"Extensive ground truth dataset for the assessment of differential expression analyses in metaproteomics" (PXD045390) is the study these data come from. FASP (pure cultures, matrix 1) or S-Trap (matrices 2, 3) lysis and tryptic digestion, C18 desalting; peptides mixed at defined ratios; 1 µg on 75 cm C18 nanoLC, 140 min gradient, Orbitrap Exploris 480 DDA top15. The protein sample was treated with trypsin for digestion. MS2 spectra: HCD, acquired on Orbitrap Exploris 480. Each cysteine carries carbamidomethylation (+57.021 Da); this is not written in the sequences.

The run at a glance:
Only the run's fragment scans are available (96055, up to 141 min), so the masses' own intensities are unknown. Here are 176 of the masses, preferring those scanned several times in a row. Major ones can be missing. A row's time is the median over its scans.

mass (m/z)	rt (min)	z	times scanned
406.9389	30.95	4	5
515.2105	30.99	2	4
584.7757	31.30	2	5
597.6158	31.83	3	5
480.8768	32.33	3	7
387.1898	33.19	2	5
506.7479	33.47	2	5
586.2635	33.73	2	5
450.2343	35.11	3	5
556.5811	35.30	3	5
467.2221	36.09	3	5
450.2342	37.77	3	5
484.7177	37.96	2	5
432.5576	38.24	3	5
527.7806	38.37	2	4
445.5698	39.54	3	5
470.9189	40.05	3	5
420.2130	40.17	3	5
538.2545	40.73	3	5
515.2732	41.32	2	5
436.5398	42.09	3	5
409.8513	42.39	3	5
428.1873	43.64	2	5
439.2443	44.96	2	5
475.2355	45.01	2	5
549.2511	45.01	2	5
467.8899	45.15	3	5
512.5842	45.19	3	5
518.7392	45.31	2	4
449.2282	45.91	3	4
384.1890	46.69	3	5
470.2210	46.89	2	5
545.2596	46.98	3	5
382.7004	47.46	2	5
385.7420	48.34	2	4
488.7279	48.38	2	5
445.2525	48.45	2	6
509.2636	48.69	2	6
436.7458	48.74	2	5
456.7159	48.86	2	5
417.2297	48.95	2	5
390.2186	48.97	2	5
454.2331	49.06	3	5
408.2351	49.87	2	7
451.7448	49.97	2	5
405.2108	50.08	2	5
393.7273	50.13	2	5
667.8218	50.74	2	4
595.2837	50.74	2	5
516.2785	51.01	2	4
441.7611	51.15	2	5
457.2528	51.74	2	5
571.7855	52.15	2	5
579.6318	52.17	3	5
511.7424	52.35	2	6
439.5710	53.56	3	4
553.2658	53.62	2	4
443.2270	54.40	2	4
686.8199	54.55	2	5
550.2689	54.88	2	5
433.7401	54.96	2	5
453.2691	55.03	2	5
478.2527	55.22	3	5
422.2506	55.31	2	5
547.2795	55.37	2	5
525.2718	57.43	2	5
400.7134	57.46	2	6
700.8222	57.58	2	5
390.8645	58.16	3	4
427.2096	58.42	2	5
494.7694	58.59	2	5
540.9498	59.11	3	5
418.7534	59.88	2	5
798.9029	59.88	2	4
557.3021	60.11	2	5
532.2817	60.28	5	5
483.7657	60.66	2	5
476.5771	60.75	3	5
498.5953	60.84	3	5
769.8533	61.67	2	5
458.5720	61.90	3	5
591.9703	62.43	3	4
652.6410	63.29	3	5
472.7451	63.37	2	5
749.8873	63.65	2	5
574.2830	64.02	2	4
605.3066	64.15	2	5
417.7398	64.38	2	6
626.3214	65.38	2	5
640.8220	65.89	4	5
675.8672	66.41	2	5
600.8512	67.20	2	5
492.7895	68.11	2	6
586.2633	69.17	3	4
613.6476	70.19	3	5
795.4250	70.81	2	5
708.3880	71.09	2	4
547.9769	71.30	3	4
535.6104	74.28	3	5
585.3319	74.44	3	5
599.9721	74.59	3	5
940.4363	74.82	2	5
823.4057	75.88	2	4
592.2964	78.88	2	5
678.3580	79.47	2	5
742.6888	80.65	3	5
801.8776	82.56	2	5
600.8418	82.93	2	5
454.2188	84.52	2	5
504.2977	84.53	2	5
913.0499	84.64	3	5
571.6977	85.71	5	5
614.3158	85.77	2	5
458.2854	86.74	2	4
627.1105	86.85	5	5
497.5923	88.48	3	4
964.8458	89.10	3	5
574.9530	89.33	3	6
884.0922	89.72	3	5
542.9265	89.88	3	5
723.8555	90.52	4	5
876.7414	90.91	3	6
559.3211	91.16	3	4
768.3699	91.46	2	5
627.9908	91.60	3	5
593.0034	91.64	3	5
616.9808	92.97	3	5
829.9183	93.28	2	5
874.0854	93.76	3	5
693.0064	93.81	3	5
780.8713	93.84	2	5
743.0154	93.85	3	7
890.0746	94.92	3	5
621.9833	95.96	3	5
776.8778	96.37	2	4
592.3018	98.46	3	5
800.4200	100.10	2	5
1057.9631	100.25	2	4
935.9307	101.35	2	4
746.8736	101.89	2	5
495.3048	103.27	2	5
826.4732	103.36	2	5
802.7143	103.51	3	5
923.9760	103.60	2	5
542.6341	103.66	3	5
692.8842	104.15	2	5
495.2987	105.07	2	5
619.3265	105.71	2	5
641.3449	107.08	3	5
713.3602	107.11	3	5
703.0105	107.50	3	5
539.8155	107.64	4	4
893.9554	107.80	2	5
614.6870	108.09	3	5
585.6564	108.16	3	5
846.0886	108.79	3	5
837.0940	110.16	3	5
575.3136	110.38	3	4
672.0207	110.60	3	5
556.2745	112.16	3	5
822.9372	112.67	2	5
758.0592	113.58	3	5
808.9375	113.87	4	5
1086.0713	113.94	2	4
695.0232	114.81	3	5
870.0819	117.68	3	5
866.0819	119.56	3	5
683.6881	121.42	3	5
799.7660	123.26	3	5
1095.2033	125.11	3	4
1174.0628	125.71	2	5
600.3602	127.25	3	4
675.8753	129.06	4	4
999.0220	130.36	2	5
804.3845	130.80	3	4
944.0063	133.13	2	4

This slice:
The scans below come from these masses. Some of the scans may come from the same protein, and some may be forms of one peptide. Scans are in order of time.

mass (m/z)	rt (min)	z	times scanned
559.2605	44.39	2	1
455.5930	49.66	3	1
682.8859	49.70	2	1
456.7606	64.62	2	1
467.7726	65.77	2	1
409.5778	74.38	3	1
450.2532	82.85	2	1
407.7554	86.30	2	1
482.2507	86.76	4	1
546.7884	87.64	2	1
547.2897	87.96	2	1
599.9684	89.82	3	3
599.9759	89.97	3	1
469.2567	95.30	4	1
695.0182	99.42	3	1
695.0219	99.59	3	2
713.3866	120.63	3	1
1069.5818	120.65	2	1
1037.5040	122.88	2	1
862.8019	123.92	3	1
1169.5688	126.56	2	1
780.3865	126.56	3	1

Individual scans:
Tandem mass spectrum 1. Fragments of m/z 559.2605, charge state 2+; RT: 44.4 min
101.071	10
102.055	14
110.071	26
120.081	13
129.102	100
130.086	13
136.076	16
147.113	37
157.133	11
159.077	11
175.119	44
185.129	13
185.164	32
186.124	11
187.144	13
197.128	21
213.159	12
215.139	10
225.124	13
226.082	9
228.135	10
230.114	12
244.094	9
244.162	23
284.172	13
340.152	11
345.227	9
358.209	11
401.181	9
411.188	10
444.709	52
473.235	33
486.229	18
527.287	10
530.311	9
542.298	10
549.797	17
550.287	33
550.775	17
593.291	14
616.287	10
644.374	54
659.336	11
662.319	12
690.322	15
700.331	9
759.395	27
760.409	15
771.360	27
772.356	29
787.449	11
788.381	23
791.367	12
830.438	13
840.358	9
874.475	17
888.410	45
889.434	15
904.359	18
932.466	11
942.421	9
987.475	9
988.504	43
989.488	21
Fragment ions: 147.113 (y1 +K), 244.162 (y2 +P), 662.319 (y6), 791.367 (y7 +E), 888.410 (y8 +P), 444.709 (y8 2+), 230.114 (b3 +AGT), 129.102 (y1-H2O), 130.086 (y1-NH3), 486.229 (y9-H2O 2+), 101.071 (a2), 102.055 (imm E)
Interpretation: AGTPEEASMPK (99%)

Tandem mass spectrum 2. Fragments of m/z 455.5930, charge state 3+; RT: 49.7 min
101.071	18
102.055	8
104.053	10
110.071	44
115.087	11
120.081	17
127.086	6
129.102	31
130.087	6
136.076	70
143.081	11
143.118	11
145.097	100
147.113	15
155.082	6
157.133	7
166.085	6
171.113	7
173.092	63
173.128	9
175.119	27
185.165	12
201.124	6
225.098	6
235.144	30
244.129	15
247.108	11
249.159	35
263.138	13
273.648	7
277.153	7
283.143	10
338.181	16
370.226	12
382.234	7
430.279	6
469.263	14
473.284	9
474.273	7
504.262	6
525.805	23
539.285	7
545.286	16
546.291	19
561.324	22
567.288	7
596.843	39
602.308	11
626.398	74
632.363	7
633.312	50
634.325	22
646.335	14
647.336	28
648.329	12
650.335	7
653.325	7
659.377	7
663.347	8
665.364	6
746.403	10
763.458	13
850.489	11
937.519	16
Fragment ions: 175.119 (y1 +R), 430.279 (y4 +GVV), 626.398 (y6 +PV), 763.458 (y7 +H), 382.234 (y7 2+), 850.489 (y8 +S), 937.519 (y9 +S), 469.263 (y9 2+), 525.805 (y10 2+ +L), 561.324 (y11 2+ +A), 596.843 (y12 2+ +A), 632.363 (y13 2+ +A), 173.092 (b2 +TA), 244.129 (b3 +A), 602.308 (b7), 546.291 (b12 2+), 155.082 (b2-H2O), 145.097 (a2), 115.087 (int(AA-CO)), 143.081 (int(AA)), 173.128 (int(LS-CO)), 201.124 (int(LS)), 225.098 (int(SH)), 110.071 (imm H)
Interpretation: TAAALSSHPVGVVR (99%)

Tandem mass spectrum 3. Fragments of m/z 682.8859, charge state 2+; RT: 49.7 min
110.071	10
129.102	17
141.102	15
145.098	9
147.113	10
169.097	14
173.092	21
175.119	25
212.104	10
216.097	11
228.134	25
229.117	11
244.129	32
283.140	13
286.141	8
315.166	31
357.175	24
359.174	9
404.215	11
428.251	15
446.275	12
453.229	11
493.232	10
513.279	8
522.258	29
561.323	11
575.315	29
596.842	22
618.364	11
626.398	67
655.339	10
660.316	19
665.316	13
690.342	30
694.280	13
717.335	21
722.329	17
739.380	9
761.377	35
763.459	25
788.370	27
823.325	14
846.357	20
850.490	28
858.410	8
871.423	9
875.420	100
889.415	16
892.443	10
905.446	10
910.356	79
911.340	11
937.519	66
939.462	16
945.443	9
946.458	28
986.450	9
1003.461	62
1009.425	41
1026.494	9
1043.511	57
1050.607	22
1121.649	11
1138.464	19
The same neutral mass as scan 2, in a different charge state and at about the same time. Shared peaks include scan 2's b3, y1, y6, y7, y8, y9, y11 2+ and y12 2+.
Fragment ions: 175.119 (y1 +R), 626.398 (y6), 763.459 (y7 +H), 850.490 (y8 +S), 937.519 (y9 +S), 1050.607 (y10 +L), 1121.649 (y11 +A), 561.323 (y11 2+), 596.842 (y12 2+ +A), 173.092 (b2 +TA), 244.129 (b3 +A), 315.166 (b4 +A), 428.251 (b5 +L), 739.380 (b8 +SSH), 145.098 (a2), 110.071 (imm H)
Interpretation: TAAALSSHPVGVVR (99%)
Looks chimeric with: NREIM(ox)GATNPANADEGTIR (3+), giving 446.275 (y4), 513.279 (b4), 575.315 (y5), 660.316 (b5), 690.342 (y6), 717.335 (b6), 761.377 (y7), 788.370 (b7), 875.420 (y8), 889.415 (b8), 946.458 (y9), 1003.461 (b9), 1043.511 (y10)

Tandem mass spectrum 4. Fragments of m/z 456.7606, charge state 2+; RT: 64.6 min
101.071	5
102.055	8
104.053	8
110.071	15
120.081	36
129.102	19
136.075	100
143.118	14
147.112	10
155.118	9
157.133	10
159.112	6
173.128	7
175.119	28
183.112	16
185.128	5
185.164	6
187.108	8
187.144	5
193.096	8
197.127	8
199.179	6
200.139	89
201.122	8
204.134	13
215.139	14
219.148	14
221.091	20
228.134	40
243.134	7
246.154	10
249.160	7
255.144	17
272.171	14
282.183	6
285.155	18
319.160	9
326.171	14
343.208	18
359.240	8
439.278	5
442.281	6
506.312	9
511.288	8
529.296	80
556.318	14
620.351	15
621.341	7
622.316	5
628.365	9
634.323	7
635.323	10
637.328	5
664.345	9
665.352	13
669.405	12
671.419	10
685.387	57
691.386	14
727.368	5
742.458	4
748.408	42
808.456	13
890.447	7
Fragment ions: 147.112 (y1 +K), 204.134 (y2 +G), 319.160 (y3 +D), 529.296 (y5 +PL), 628.365 (y6 +V), 685.387 (y7 +G), 228.134 (b2 +NL), 285.155 (b3 +G), 129.102 (y1-H2O), 187.108 (y2-NH3), 511.288 (y5-H2O), 200.139 (a2), 326.171 (int(PLD))
Interpretation: NLGVPLDGK (99%)
Looks chimeric with: YGANFLAR (2+), giving 175.119 (y1), 221.091 (b2), 246.154 (y2), 359.240 (y3), 620.351 (y5), 691.386 (y6), 748.408 (y7)

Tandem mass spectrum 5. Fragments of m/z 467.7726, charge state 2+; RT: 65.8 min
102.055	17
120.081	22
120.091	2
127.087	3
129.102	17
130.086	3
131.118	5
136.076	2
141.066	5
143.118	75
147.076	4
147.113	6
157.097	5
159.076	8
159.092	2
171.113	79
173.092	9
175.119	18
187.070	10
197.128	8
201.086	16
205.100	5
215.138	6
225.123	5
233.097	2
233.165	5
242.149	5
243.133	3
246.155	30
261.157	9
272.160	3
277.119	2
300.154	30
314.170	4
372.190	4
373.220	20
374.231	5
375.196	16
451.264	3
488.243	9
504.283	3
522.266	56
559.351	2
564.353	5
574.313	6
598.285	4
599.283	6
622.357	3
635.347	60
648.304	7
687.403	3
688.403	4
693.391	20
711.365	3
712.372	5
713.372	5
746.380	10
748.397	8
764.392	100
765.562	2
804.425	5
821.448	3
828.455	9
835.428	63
Fragment ions: 175.119 (y1 +R), 451.264 (y3 +YL), 564.353 (y4 +I), 693.391 (y5 +E), 821.448 (y6 +Q), 242.149 (b2 +LQ), 804.425 (y6-NH3), 225.123 (b2-NH3), 102.055 (imm E), 136.076 (imm Y)
Interpretation: LQEIYLR (90%)
Looks chimeric with: VAELFEAR (2+), giving 171.113 (b2), 246.155 (y2), 300.154 (b3), 375.196 (y3), 522.266 (y4), 635.347 (y5), 764.392 (y6), 835.428 (y7)

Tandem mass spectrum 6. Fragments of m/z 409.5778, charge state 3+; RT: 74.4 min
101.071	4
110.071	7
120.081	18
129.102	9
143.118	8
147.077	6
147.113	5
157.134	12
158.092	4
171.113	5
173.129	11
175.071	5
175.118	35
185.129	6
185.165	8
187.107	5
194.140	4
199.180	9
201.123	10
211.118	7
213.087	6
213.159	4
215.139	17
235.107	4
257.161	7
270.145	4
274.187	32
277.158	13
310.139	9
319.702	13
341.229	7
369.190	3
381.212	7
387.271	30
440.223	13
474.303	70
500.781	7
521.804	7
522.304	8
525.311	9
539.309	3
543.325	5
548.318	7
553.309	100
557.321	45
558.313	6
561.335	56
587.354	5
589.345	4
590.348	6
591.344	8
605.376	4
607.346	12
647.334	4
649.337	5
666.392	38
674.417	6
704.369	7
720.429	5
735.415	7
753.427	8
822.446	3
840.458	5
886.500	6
Fragment ions: 175.118 (y1 +R), 274.187 (y2 +V), 387.271 (y3 +L), 194.140 (y3 2+), 474.303 (y4 +S), 561.335 (y5 +S), 674.417 (y6 +L), 886.500 (y8 +PD), 521.804 (y9 2+ +R), 557.321 (y10 2+ +A), 185.129 (b2 +LA), 341.229 (b3 +R), 553.309 (b5 +PD), 277.158 (b5 2+), 666.392 (b6 +L), 753.427 (b7 +S), 840.458 (b8 +S), 158.092 (y1-NH3), 257.161 (y2-NH3), 543.325 (y5-H2O), 548.318 (y10-H2O 2+), 735.415 (b7-H2O), 822.446 (b8-H2O), 157.134 (a2), 525.311 (a5), 147.077 (int(SS-CO)), 173.129 (int(LS-CO)), 175.071 (int(SS)), 185.165 (int(LV-CO)), 201.123 (int(LS)), 213.087 (int(PD)), 213.159 (int(LV)), 369.190 (int(RPD)), 440.223 (int(ARPD)), 522.304 (y9 2+ isotope)
Interpretation: LARPDLSSLVR (99%)

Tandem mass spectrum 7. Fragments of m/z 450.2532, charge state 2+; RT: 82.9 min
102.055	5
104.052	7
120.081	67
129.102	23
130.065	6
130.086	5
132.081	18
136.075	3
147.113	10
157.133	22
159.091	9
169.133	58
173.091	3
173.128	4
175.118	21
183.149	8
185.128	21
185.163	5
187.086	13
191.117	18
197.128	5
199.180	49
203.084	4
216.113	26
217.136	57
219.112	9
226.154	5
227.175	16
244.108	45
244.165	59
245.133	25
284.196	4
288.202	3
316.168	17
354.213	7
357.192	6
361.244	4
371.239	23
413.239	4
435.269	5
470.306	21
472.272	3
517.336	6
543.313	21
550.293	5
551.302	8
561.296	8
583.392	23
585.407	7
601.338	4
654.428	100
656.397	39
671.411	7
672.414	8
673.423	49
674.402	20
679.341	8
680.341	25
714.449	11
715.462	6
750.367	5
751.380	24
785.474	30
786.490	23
Fragment ions: 147.113 (y1 +K), 244.165 (y2 +P), 472.272 (y4 +ID), 543.313 (y5 +A), 656.397 (y6 +L), 244.108 (b2 +GW), 357.192 (b3 +L), 129.102 (y1-H2O), 130.086 (y1-NH3), 226.154 (y2-H2O), 216.113 (a2), 159.091 (imm W)
Interpretation: GWLAIDPK (99%)

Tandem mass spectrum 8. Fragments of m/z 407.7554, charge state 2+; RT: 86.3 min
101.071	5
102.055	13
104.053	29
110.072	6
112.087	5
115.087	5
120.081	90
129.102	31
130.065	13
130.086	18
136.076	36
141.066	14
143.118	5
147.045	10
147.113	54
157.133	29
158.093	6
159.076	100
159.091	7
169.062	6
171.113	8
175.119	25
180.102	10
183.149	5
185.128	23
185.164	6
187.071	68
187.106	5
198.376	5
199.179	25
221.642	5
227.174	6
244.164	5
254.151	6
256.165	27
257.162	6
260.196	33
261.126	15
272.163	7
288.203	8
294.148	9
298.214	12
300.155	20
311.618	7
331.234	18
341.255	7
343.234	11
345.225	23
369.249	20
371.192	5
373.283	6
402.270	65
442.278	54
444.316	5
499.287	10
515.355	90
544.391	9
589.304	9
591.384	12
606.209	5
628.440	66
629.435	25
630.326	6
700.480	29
Fragment ions: 147.113 (y1 +K), 260.196 (y2 +L), 331.234 (y3 +A), 402.270 (y4 +A), 515.355 (y5 +L), 628.440 (y6 +L), 187.071 (b2 +DA), 300.155 (b3 +L), 129.102 (y1-H2O), 130.086 (y1-NH3), 169.062 (b2-H2O), 159.076 (a2), 272.163 (a3), 157.133 (int(AL-CO)), 185.128 (int(AL)), 199.179 (int(LL-CO)), 227.174 (int(LL)), 256.165 (int(LAA)), 298.214 (int(ALL)), 369.249 (int(ALLA))
Interpretation: DALLAALK (98%)

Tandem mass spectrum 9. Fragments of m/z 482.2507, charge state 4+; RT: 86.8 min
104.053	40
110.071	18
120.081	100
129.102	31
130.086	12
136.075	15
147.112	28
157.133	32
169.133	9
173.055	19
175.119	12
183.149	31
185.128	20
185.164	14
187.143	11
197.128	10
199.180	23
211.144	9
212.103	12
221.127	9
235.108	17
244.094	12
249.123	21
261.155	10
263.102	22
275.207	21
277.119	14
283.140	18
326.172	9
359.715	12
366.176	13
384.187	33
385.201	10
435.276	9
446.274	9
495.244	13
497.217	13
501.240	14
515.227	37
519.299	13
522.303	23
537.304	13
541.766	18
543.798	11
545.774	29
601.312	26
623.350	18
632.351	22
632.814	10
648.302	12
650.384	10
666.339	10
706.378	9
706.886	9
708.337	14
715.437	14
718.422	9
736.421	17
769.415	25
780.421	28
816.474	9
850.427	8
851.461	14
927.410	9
Fragment ions: 147.112 (y1 +K), 275.207 (y2 +K), 769.415 (y6), 543.798 (y9 2+ +FGI), 601.312 (y10 2+ +D), 706.378 (y12 2+ +PI), 212.103 (b2 +PN), 283.140 (b3 +A), 384.187 (b4 +T), 515.227 (b5 +M), 129.102 (y1-H2O), 130.086 (y1-NH3), 366.176 (b4-H2O), 497.217 (b5-H2O), 708.337 (b7-NH3), 326.172 (int(PID)), 104.053 (imm M), 110.071 (imm H), 120.081 (imm F), 706.886 (y12 2+ isotope)
Interpretation: PNATMPIDFGIHELDKK (90%)

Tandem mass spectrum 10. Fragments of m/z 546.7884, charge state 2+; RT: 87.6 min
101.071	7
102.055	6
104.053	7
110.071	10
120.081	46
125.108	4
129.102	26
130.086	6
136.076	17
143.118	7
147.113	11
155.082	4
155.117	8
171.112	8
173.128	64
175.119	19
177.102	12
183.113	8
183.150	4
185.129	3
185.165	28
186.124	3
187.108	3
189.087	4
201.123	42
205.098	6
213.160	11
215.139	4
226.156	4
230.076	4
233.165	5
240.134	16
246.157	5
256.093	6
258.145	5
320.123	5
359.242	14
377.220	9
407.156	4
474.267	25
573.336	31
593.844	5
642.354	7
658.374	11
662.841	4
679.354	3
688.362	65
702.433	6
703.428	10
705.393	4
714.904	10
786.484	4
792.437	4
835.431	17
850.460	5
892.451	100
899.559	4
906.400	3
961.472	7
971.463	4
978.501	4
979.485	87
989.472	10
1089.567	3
Fragment ions: 175.119 (y1 +R), 246.157 (y2 +A), 359.242 (y3 +L), 474.267 (y4 +D), 573.336 (y5 +V), 688.362 (y6 +D), 835.431 (y7 +F), 892.451 (y8 +G), 979.485 (y9 +S), 201.123 (b2 +LS), 258.145 (b3 +G), 961.472 (y9-H2O), 183.113 (b2-H2O), 240.134 (b3-H2O), 173.128 (a2), 177.102 (int(GF-CO)), 185.129 (int(LA)), 205.098 (int(GF)), 320.123 (int(GFD)), 407.156 (int(SGFD)), 120.081 (imm F)
Interpretation: LSGFDVDLAR (99%)

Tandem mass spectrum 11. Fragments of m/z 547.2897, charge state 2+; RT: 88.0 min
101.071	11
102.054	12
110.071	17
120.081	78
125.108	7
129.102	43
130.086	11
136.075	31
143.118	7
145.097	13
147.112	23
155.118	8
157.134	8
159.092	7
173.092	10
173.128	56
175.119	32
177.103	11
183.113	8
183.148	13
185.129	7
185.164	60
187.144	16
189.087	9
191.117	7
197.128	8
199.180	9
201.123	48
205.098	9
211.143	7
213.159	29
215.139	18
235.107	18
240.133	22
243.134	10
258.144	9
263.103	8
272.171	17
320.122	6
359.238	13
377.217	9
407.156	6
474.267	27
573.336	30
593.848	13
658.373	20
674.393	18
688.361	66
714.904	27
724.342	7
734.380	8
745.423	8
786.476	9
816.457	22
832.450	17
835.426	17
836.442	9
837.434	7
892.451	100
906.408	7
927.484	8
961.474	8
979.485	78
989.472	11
Fragment ions: 175.119 (y1 +R), 359.238 (y3 +LA), 474.267 (y4 +D), 573.336 (y5 +V), 688.361 (y6 +D), 835.426 (y7 +F), 892.451 (y8 +G), 979.485 (y9 +S), 201.123 (b2 +LS), 258.144 (b3 +G), 961.474 (y9-H2O), 183.113 (b2-H2O), 240.133 (b3-H2O), 173.128 (a2), 157.134 (int(LA-CO)), 177.103 (int(GF-CO)), 185.129 (int(LA)), 205.098 (int(GF)), 235.107 (int(FD-CO)), 263.103 (int(FD)), 320.122 (int(GFD)), 407.156 (int(SGFD)), 120.081 (imm F)
Interpretation: LSGFDVDLAR via the M+1 peak (99%)

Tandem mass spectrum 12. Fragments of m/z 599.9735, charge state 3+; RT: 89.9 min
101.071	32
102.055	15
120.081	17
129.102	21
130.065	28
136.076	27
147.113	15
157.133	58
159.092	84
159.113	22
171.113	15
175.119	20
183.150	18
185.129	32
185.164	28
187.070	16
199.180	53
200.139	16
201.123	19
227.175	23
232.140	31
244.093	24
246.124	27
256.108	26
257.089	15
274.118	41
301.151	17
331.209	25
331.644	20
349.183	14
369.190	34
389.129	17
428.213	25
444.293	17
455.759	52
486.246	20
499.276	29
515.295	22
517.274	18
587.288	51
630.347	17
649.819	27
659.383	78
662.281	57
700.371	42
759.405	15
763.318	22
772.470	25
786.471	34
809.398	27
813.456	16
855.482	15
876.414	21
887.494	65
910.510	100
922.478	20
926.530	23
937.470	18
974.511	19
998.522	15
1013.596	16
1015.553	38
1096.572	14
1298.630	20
Fragment ions: 175.119 (y1 +R), 349.183 (y3 +SS), 486.246 (y4 +H), 587.288 (y5 +T), 700.371 (y6 +I), 813.456 (y7 +I), 910.510 (y8 +P), 455.759 (y8 2+), 1096.572 (y10 +GE), 1298.630 (y12 +SD), 649.819 (y12 2+), 274.118 (b2 +WS), 256.108 (b2-H2O), 369.190 (b3-H2O), 246.124 (a2), 389.129 (int(SDGE)), 102.055 (imm E), 159.092 (imm W)
Interpretation: WSLISDGEPIITHSSR (99%)
Looks chimeric with: ALQDISQLVGR (2+), giving 185.129 (b2), 232.140 (y2), 331.209 (y3), 428.213 (b4), 444.293 (y4), 659.383 (y6), 772.470 (y7), 887.494 (y8), 1015.553 (y9)

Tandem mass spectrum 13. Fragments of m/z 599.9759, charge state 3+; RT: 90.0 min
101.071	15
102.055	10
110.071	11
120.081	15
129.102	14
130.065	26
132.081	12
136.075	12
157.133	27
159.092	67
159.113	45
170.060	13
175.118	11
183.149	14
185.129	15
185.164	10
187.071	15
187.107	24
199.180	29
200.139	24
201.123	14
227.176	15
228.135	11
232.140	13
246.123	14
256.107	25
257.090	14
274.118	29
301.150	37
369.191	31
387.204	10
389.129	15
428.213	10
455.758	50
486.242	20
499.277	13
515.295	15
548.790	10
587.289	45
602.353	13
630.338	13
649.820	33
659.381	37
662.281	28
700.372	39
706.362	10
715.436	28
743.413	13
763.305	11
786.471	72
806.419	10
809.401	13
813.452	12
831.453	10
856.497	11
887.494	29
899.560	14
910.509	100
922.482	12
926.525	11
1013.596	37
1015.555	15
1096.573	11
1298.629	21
The same precursor as scan 12 and at about the same time. Recurring here: that scan's y5, y6, y7, y8, y8 2+, y10, y12 and y12 2+.
Fragment ions: 175.118 (y1 +R), 486.242 (y4 +HSS), 587.289 (y5 +T), 700.372 (y6 +I), 813.452 (y7 +I), 910.509 (y8 +P), 455.758 (y8 2+), 1096.573 (y10 +GE), 548.790 (y10 2+), 1298.629 (y12 +SD), 649.820 (y12 2+), 706.362 (y13 2+ +I), 806.419 (y15 2+ +SL), 274.118 (b2 +WS), 387.204 (b3 +L), 256.107 (b2-H2O), 369.191 (b3-H2O), 246.123 (a2), 389.129 (int(SDGE)), 102.055 (imm E), 110.071 (imm H), 159.092 (imm W)
Interpretation: WSLISDGEPIITHSSR (99%)
Looks chimeric with: ALQDISQLVGR (2+), giving 185.129 (b2), 232.140 (y2), 428.213 (b4), 659.381 (y6), 887.494 (y8), 1015.555 (y9)

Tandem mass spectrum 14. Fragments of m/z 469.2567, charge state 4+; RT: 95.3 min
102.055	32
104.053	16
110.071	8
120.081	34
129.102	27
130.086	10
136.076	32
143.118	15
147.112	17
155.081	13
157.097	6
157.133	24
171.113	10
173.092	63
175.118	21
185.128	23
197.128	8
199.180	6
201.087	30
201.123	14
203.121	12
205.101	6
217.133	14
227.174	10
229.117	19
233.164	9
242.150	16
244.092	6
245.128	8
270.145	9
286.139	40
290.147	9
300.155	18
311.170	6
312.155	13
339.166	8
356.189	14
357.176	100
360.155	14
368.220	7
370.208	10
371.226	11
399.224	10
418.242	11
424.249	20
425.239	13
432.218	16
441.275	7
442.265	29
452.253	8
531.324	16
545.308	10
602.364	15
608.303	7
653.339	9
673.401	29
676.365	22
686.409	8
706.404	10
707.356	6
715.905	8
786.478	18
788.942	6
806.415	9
Fragment ions: 175.118 (y1 +R), 290.147 (y2 +D), 418.242 (y3 +K), 531.324 (y4 +L), 602.364 (y5 +A), 673.401 (y6 +A), 786.478 (y7 +L), 788.942 (y14 2+), 201.087 (b2 +AE), 706.404 (y13-H2O 2+), 173.092 (a2), 270.145 (a3), 300.155 (int(DAL)), 360.155 (int(PFD)), 102.055 (imm E), 120.081 (imm F)
Interpretation: AEPFDTKDALLAALKDR (99%)

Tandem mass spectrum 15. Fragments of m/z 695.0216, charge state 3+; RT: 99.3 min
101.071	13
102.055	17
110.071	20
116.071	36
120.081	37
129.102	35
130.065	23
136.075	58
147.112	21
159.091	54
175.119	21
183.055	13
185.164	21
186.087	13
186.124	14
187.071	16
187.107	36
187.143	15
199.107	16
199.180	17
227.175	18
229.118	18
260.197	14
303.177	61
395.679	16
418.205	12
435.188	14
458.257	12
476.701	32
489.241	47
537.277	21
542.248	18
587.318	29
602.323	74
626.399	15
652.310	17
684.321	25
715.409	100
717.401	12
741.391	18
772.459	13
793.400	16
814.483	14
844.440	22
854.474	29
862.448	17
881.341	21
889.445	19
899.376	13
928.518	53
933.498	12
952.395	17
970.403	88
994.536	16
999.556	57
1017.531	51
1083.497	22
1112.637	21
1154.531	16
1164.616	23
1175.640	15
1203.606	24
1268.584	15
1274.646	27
Fragment ions: 175.119 (y1 +R), 303.177 (y2 +Q), 418.205 (y3 +D), 489.241 (y4 +A), 602.323 (y5 +L), 715.409 (y6 +L), 814.483 (y7 +V), 928.518 (y8 +N), 999.556 (y9 +A), 1112.637 (y10 +I), 537.277 (b6), 652.310 (b7 +D), 899.376 (b9 +CS), 970.403 (b10 +A), 1083.497 (b11 +I), 542.248 (b11 2+), 1154.531 (b12 +A), 1268.584 (b13 +N), 684.321 (b14 2+ +V), 952.395 (b10-H2O), 476.701 (b10-H2O 2+), 186.087 (int(AN)), 187.071 (int(AD)), 199.180 (int(LL-CO)), 227.175 (int(LL)), 101.071 (imm Q), 110.071 (imm H)
Interpretation: HGGTLADCSAIANVLLADQR via the M+1 peak (99%)

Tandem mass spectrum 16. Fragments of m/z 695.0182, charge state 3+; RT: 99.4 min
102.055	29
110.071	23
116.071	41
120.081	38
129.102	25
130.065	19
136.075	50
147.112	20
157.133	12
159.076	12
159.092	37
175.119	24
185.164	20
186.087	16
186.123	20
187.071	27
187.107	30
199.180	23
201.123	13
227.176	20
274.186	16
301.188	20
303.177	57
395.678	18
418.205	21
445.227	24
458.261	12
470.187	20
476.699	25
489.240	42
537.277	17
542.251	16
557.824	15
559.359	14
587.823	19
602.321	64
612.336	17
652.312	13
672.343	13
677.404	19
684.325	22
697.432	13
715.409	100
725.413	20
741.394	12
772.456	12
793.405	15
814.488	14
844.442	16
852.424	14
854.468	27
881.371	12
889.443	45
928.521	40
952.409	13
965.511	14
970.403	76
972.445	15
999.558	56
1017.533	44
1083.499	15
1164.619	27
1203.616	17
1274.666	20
Fragment ions: 175.119 (y1 +R), 303.177 (y2 +Q), 418.205 (y3 +D), 489.240 (y4 +A), 602.321 (y5 +L), 715.409 (y6 +L), 814.488 (y7 +V), 928.521 (y8 +N), 999.558 (y9 +A), 537.277 (b6), 652.312 (b7 +D), 970.403 (b10 +CSA), 1083.499 (b11 +I), 542.251 (b11 2+), 684.325 (b14 2+ +ANV), 476.699 (b10-H2O 2+), 159.076 (int(GT)), 186.087 (int(AN)), 187.071 (int(AD)), 199.180 (int(LL-CO)), 227.176 (int(LL)), 110.071 (imm H)
Interpretation: HGGTLADCSAIANVLLADQR via the M+1 peak (90%)

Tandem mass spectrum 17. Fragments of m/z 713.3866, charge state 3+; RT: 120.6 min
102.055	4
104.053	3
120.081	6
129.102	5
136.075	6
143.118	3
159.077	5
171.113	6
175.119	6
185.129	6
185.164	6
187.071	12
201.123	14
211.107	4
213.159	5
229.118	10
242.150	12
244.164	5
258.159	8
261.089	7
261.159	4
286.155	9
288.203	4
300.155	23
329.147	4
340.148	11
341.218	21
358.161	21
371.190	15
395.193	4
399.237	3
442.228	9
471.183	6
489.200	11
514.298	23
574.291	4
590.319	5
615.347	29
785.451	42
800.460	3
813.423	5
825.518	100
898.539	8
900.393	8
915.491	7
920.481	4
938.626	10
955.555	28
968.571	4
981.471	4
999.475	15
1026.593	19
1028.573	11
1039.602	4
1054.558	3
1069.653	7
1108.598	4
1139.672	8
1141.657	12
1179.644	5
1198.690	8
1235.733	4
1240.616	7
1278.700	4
Fragment ions: 175.119 (y1 +R), 288.203 (y2 +L), 514.298 (y4 +PE), 615.347 (y5 +T), 785.451 (y7 +AV), 898.539 (y8 +L), 955.555 (y9 +G), 1026.593 (y10 +A), 1139.672 (y11 +I), 187.071 (b2 +DA), 300.155 (b3 +L), 371.190 (b4 +A), 442.228 (b5 +A), 999.475 (b11), 1240.616 (b14 +IAG), 399.237 (y3-H2O), 981.471 (b11-H2O), 159.077 (a2), 242.150 (int(IAG)), 341.218 (int(VIAG)), 102.055 (imm E)
Interpretation: DALAASQGDAVIAGLAVTPELR (99%)
Looks chimeric with: EVEMIPLEIVVR (2+), giving 229.118 (b2), 358.161 (b3), 489.200 (b4), 825.518 (y7), 1198.690 (y10)

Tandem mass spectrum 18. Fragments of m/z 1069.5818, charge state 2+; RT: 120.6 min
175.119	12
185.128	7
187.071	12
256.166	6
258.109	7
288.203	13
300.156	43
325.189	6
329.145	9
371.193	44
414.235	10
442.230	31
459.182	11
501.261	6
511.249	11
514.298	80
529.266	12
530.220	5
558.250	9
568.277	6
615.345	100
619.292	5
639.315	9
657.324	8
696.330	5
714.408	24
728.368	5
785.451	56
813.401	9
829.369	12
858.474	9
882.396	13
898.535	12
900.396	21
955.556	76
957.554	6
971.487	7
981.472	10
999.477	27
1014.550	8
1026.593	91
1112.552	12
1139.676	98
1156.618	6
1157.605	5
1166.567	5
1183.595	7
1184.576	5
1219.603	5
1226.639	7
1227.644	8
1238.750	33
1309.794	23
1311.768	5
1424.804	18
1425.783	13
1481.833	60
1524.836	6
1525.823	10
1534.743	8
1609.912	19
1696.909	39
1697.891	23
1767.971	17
Same neutral mass as scan 17, in a different charge state and at about the same time. Recurring here: that scan's y2, y4, y5, y7, y8, y9, y10 and y11.
Fragment ions: 175.119 (y1 +R), 288.203 (y2 +L), 514.298 (y4 +PE), 615.345 (y5 +T), 714.408 (y6 +V), 785.451 (y7 +A), 898.535 (y8 +L), 955.556 (y9 +G), 1026.593 (y10 +A), 1139.676 (y11 +I), 1238.750 (y12 +V), 1309.794 (y13 +A), 1424.804 (y14 +D), 1481.833 (y15 +G), 1696.909 (y17 +SQ), 1767.971 (y18 +A), 187.071 (b2 +DA), 300.156 (b3 +L), 371.193 (b4 +A), 442.230 (b5 +A), 529.266 (b6 +S), 657.324 (b7 +Q), 829.369 (b9 +GD), 900.396 (b10 +A), 999.477 (b11 +V), 1112.552 (b12 +I), 1183.595 (b13 +A), 511.249 (b6-H2O), 639.315 (b7-H2O), 696.330 (b8-H2O), 882.396 (b10-H2O), 981.472 (b11-H2O), 1166.567 (b13-NH3), 414.235 (a5), 185.128 (int(AL)), 256.166 (int(ALA))
Interpretation: DALAASQGDAVIAGLAVTPELR (99%)

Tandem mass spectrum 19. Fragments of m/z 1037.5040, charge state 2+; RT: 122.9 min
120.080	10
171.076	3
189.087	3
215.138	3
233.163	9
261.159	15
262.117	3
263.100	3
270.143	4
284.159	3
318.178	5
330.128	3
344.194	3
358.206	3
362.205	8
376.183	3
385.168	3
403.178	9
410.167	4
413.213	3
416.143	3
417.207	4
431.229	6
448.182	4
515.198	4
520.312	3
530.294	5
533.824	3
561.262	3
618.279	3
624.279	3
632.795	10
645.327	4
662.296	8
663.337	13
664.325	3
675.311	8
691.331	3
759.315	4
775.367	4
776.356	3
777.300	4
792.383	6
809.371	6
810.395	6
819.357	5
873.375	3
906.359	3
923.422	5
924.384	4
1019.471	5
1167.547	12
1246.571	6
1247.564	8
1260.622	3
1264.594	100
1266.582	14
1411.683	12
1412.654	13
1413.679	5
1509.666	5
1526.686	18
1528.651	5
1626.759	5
Fragment ions: 318.178 (y3 +NGK), 561.262 (y5 +DQ), 809.371 (y7 +FT), 923.422 (y8 +N), 1167.547 (y10 +PF), 1264.594 (y11 +P), 632.795 (y11 2+), 1411.683 (y12 +F), 1526.686 (y13 +D), 261.159 (b2 +FL), 362.205 (b3 +T), 663.337 (b6 +SVD), 810.395 (b7 +F), 1246.571 (y11-H2O), 1247.564 (y11-NH3), 624.279 (y11-NH3 2+), 1509.666 (y13-NH3), 344.194 (b3-H2O), 431.229 (b4-H2O), 530.294 (b5-H2O), 645.327 (b6-H2O), 792.383 (b7-H2O), 233.163 (a2), 171.076 (int(TS-H2O)), 189.087 (int(TS)), 215.138 (int(LT)), 262.117 (int(FN)), 263.100 (int(DF)), 120.080 (imm F)
Interpretation: FLTSVDFPPFNFTDQNGK (99%)

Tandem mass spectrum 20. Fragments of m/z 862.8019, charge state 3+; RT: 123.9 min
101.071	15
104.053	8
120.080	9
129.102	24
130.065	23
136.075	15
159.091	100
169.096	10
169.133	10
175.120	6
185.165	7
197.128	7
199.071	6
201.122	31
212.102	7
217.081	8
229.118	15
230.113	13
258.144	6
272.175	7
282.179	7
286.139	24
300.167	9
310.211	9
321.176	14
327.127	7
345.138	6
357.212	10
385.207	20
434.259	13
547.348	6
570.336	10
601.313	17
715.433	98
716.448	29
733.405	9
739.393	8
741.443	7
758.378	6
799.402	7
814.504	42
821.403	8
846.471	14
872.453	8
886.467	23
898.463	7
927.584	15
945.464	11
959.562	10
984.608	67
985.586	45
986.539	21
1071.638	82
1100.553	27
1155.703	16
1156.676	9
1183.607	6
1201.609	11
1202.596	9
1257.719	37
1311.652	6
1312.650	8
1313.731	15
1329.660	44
Fragment ions: 321.176 (y3 +SSK), 434.259 (y4 +L), 547.348 (y5 +L), 715.433 (y7 +PA), 814.504 (y8 +V), 927.584 (y9 +I), 984.608 (y10 +G), 1071.638 (y11 +S), 1257.719 (y12 +W), 229.118 (b2 +DL), 286.139 (b3 +G), 385.207 (b4 +V), 739.393 (b7 +KPE), 886.467 (b8 +F), 1100.553 (b10 +VD), 1201.609 (b11 +T), 601.313 (b11 2+), 1329.660 (b12 +Q), 758.378 (b13 2+ +W), 129.102 (y1-H2O), 1183.607 (b11-H2O), 1311.652 (b12-H2O), 1312.650 (b12-NH3), 821.403 (b15-H2O 2+), 201.122 (a2), 258.144 (a3), 357.212 (a4), 169.096 (int(PA)), 169.133 (int(VP-CO)), 197.128 (int(VP)), 199.071 (int(DT-H2O)), 212.102 (int(TQ-H2O)), 217.081 (int(DT)), 230.113 (int(TQ)), 282.179 (int(PAL)), 310.211 (int(IVP)), 327.127 (int(DTQ-H2O)), 345.138 (int(DTQ)), 101.071 (imm Q), 120.080 (imm F), 159.091 (imm W)
Interpretation: DLGVKPEFVDTQWSGIVPALLSSK (99%)

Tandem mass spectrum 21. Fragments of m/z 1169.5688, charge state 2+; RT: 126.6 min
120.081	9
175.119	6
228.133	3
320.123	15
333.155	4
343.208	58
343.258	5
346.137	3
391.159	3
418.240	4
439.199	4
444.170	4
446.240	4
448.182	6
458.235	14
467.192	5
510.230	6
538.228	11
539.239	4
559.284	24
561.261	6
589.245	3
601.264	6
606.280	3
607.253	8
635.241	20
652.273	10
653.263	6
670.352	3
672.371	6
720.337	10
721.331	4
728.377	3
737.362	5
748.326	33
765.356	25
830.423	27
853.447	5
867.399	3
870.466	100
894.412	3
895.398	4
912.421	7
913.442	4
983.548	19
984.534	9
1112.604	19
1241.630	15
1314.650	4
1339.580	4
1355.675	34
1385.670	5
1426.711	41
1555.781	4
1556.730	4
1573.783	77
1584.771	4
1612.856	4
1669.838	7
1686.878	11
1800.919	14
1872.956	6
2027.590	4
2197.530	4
Fragment ions: 175.119 (y1 +R), 343.208 (y3 +PA), 458.235 (y4 +D), 559.284 (y5 +T), 672.371 (y6 +I), 870.466 (y8 +PT), 983.548 (y9 +L), 1112.604 (y10 +E), 1241.630 (y11 +E), 1355.675 (y12 +N), 1426.711 (y13 +A), 1573.783 (y14 +F), 1686.878 (y15 +I), 1800.919 (y16 +N), 320.123 (b3 +GFD), 467.192 (b4 +F), 538.228 (b5 +A), 652.273 (b6 +N), 765.356 (b7 +I), 912.421 (b8 +F), 853.447 (y8-NH3), 1555.781 (y14-H2O), 1669.838 (y15-NH3), 635.241 (b6-NH3), 748.326 (b7-NH3), 894.412 (b8-H2O), 895.398 (b8-NH3), 439.199 (a4), 737.362 (a7), 228.133 (int(NI)), 333.155 (int(FAN)), 444.170 (int(ANEE)), 446.240 (int(FANI)), 448.182 (int(DFAN)), 120.081 (imm F)
Interpretation: GFDFANIFANEELPTITDPAR (99%)

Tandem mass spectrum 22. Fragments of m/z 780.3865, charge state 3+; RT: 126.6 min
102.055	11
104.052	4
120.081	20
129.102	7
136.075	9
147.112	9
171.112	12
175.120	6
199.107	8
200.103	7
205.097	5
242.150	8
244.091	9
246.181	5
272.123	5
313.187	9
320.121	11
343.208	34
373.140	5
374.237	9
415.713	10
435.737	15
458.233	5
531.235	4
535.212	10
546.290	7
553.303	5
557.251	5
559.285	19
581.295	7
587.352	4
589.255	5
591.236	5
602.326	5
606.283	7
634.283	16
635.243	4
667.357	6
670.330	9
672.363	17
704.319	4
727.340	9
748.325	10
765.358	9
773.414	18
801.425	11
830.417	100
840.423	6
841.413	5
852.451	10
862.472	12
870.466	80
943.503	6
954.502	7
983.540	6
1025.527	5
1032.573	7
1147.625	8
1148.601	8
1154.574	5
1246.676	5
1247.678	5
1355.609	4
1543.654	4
Fragment ions: 175.120 (y1 +R), 343.208 (y3 +PA), 458.233 (y4 +D), 559.285 (y5 +T), 672.363 (y6 +I), 773.414 (y7 +T), 870.466 (y8 +P), 435.737 (y8 2+), 983.540 (y9 +L), 205.097 (b2 +GF), 320.121 (b3 +D), 765.358 (b7), 1355.609 (b12), 852.451 (y8-H2O), 635.243 (b6-NH3), 748.325 (b7-NH3), 102.055 (imm E), 120.081 (imm F)
Interpretation: GFDFANIFANEELPTITDPAR via the M+1 peak (98%)

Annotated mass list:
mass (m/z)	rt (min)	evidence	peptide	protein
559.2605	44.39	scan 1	AGTPEEASMPK	Substrate binding periplasmic component of ABC transporter (Q1M862)
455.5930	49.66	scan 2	TAAALSSHPVGVVR	Solute-binding component of ABC transporter (Q1MLU5)
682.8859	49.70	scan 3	TAAALSSHPVGVVR	Solute-binding component of ABC transporter (Q1MLU5)
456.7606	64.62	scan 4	NLGVPLDGK	Solute-binding component of ABC transporter (Q1MLU5)
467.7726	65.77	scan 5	LQEIYLR	Solute-binding component of ABC transporter (Q1MLU5)
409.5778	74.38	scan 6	LARPDLSSLVR	Solute-binding component of ABC transporter (Q1MLU5)
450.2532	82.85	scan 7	GWLAIDPK	str
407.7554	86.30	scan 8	DALLAALK	Solute-binding component of ABC transporter (Q1MLU5)
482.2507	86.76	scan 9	PNATMPIDFGIHELDKK	-
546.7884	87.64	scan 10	LSGFDVDLAR	Solute-binding component of ABC transporter (Q1MLU5)
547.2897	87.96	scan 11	LSGFDVDLAR via the M+1 peak	Solute-binding component of ABC transporter (Q1MLU5)
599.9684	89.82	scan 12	WSLISDGEPIITHSSR	str
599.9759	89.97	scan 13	WSLISDGEPIITHSSR	str
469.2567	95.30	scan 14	AEPFDTKDALLAALKDR	Solute-binding component of ABC transporter (Q1MLU5)
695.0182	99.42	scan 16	HGGTLADCSAIANVLLADQR via the M+1 peak	str
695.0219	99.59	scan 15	HGGTLADCSAIANVLLADQR via the M+1 peak	str
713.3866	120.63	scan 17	DALAASQGDAVIAGLAVTPELR	Solute-binding component of ABC transporter (Q1MLU5)
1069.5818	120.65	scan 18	DALAASQGDAVIAGLAVTPELR	Solute-binding component of ABC transporter (Q1MLU5)
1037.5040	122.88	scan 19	FLTSVDFPPFNFTDQNGK	Solute-binding component of ABC transporter (Q1MLU5)
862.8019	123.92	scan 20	DLGVKPEFVDTQWSGIVPALLSSK	Substrate binding periplasmic component of ABC transporter (Q1M862)
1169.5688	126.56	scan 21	GFDFANIFANEELPTITDPAR	str
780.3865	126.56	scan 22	GFDFANIFANEELPTITDPAR via the M+1 peak	str

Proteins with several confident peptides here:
- Scans 1 and 20: 2 peptides of Substrate binding periplasmic component of ABC transporter (pRL100072, Q1M862, Rhizobium johnstonii). These scans cover residues 74-97 and 153-163 of its 280 residues.
- Scans 2, 3, 4, 5, 6, 8, 10, 11, 14, 17, 18 and 19: 9 peptides of Solute-binding component of ABC transporter (RL0565, Q1MLU5, Rhizobium johnstonii). These scans cover residues 49-59, 62-89, 113-134, 153-175, 192-208 and 278-284 of its 291 residues.
- Scans 7, 12, 13, 15, 16, 21 and 22: 4 peptides of Streptomycin 3''-kinase (str, Q1MDQ6, Rhizobium johnstonii). These scans cover residues 9-24, 133-152, 173-180 and 187-207 of its 266 residues.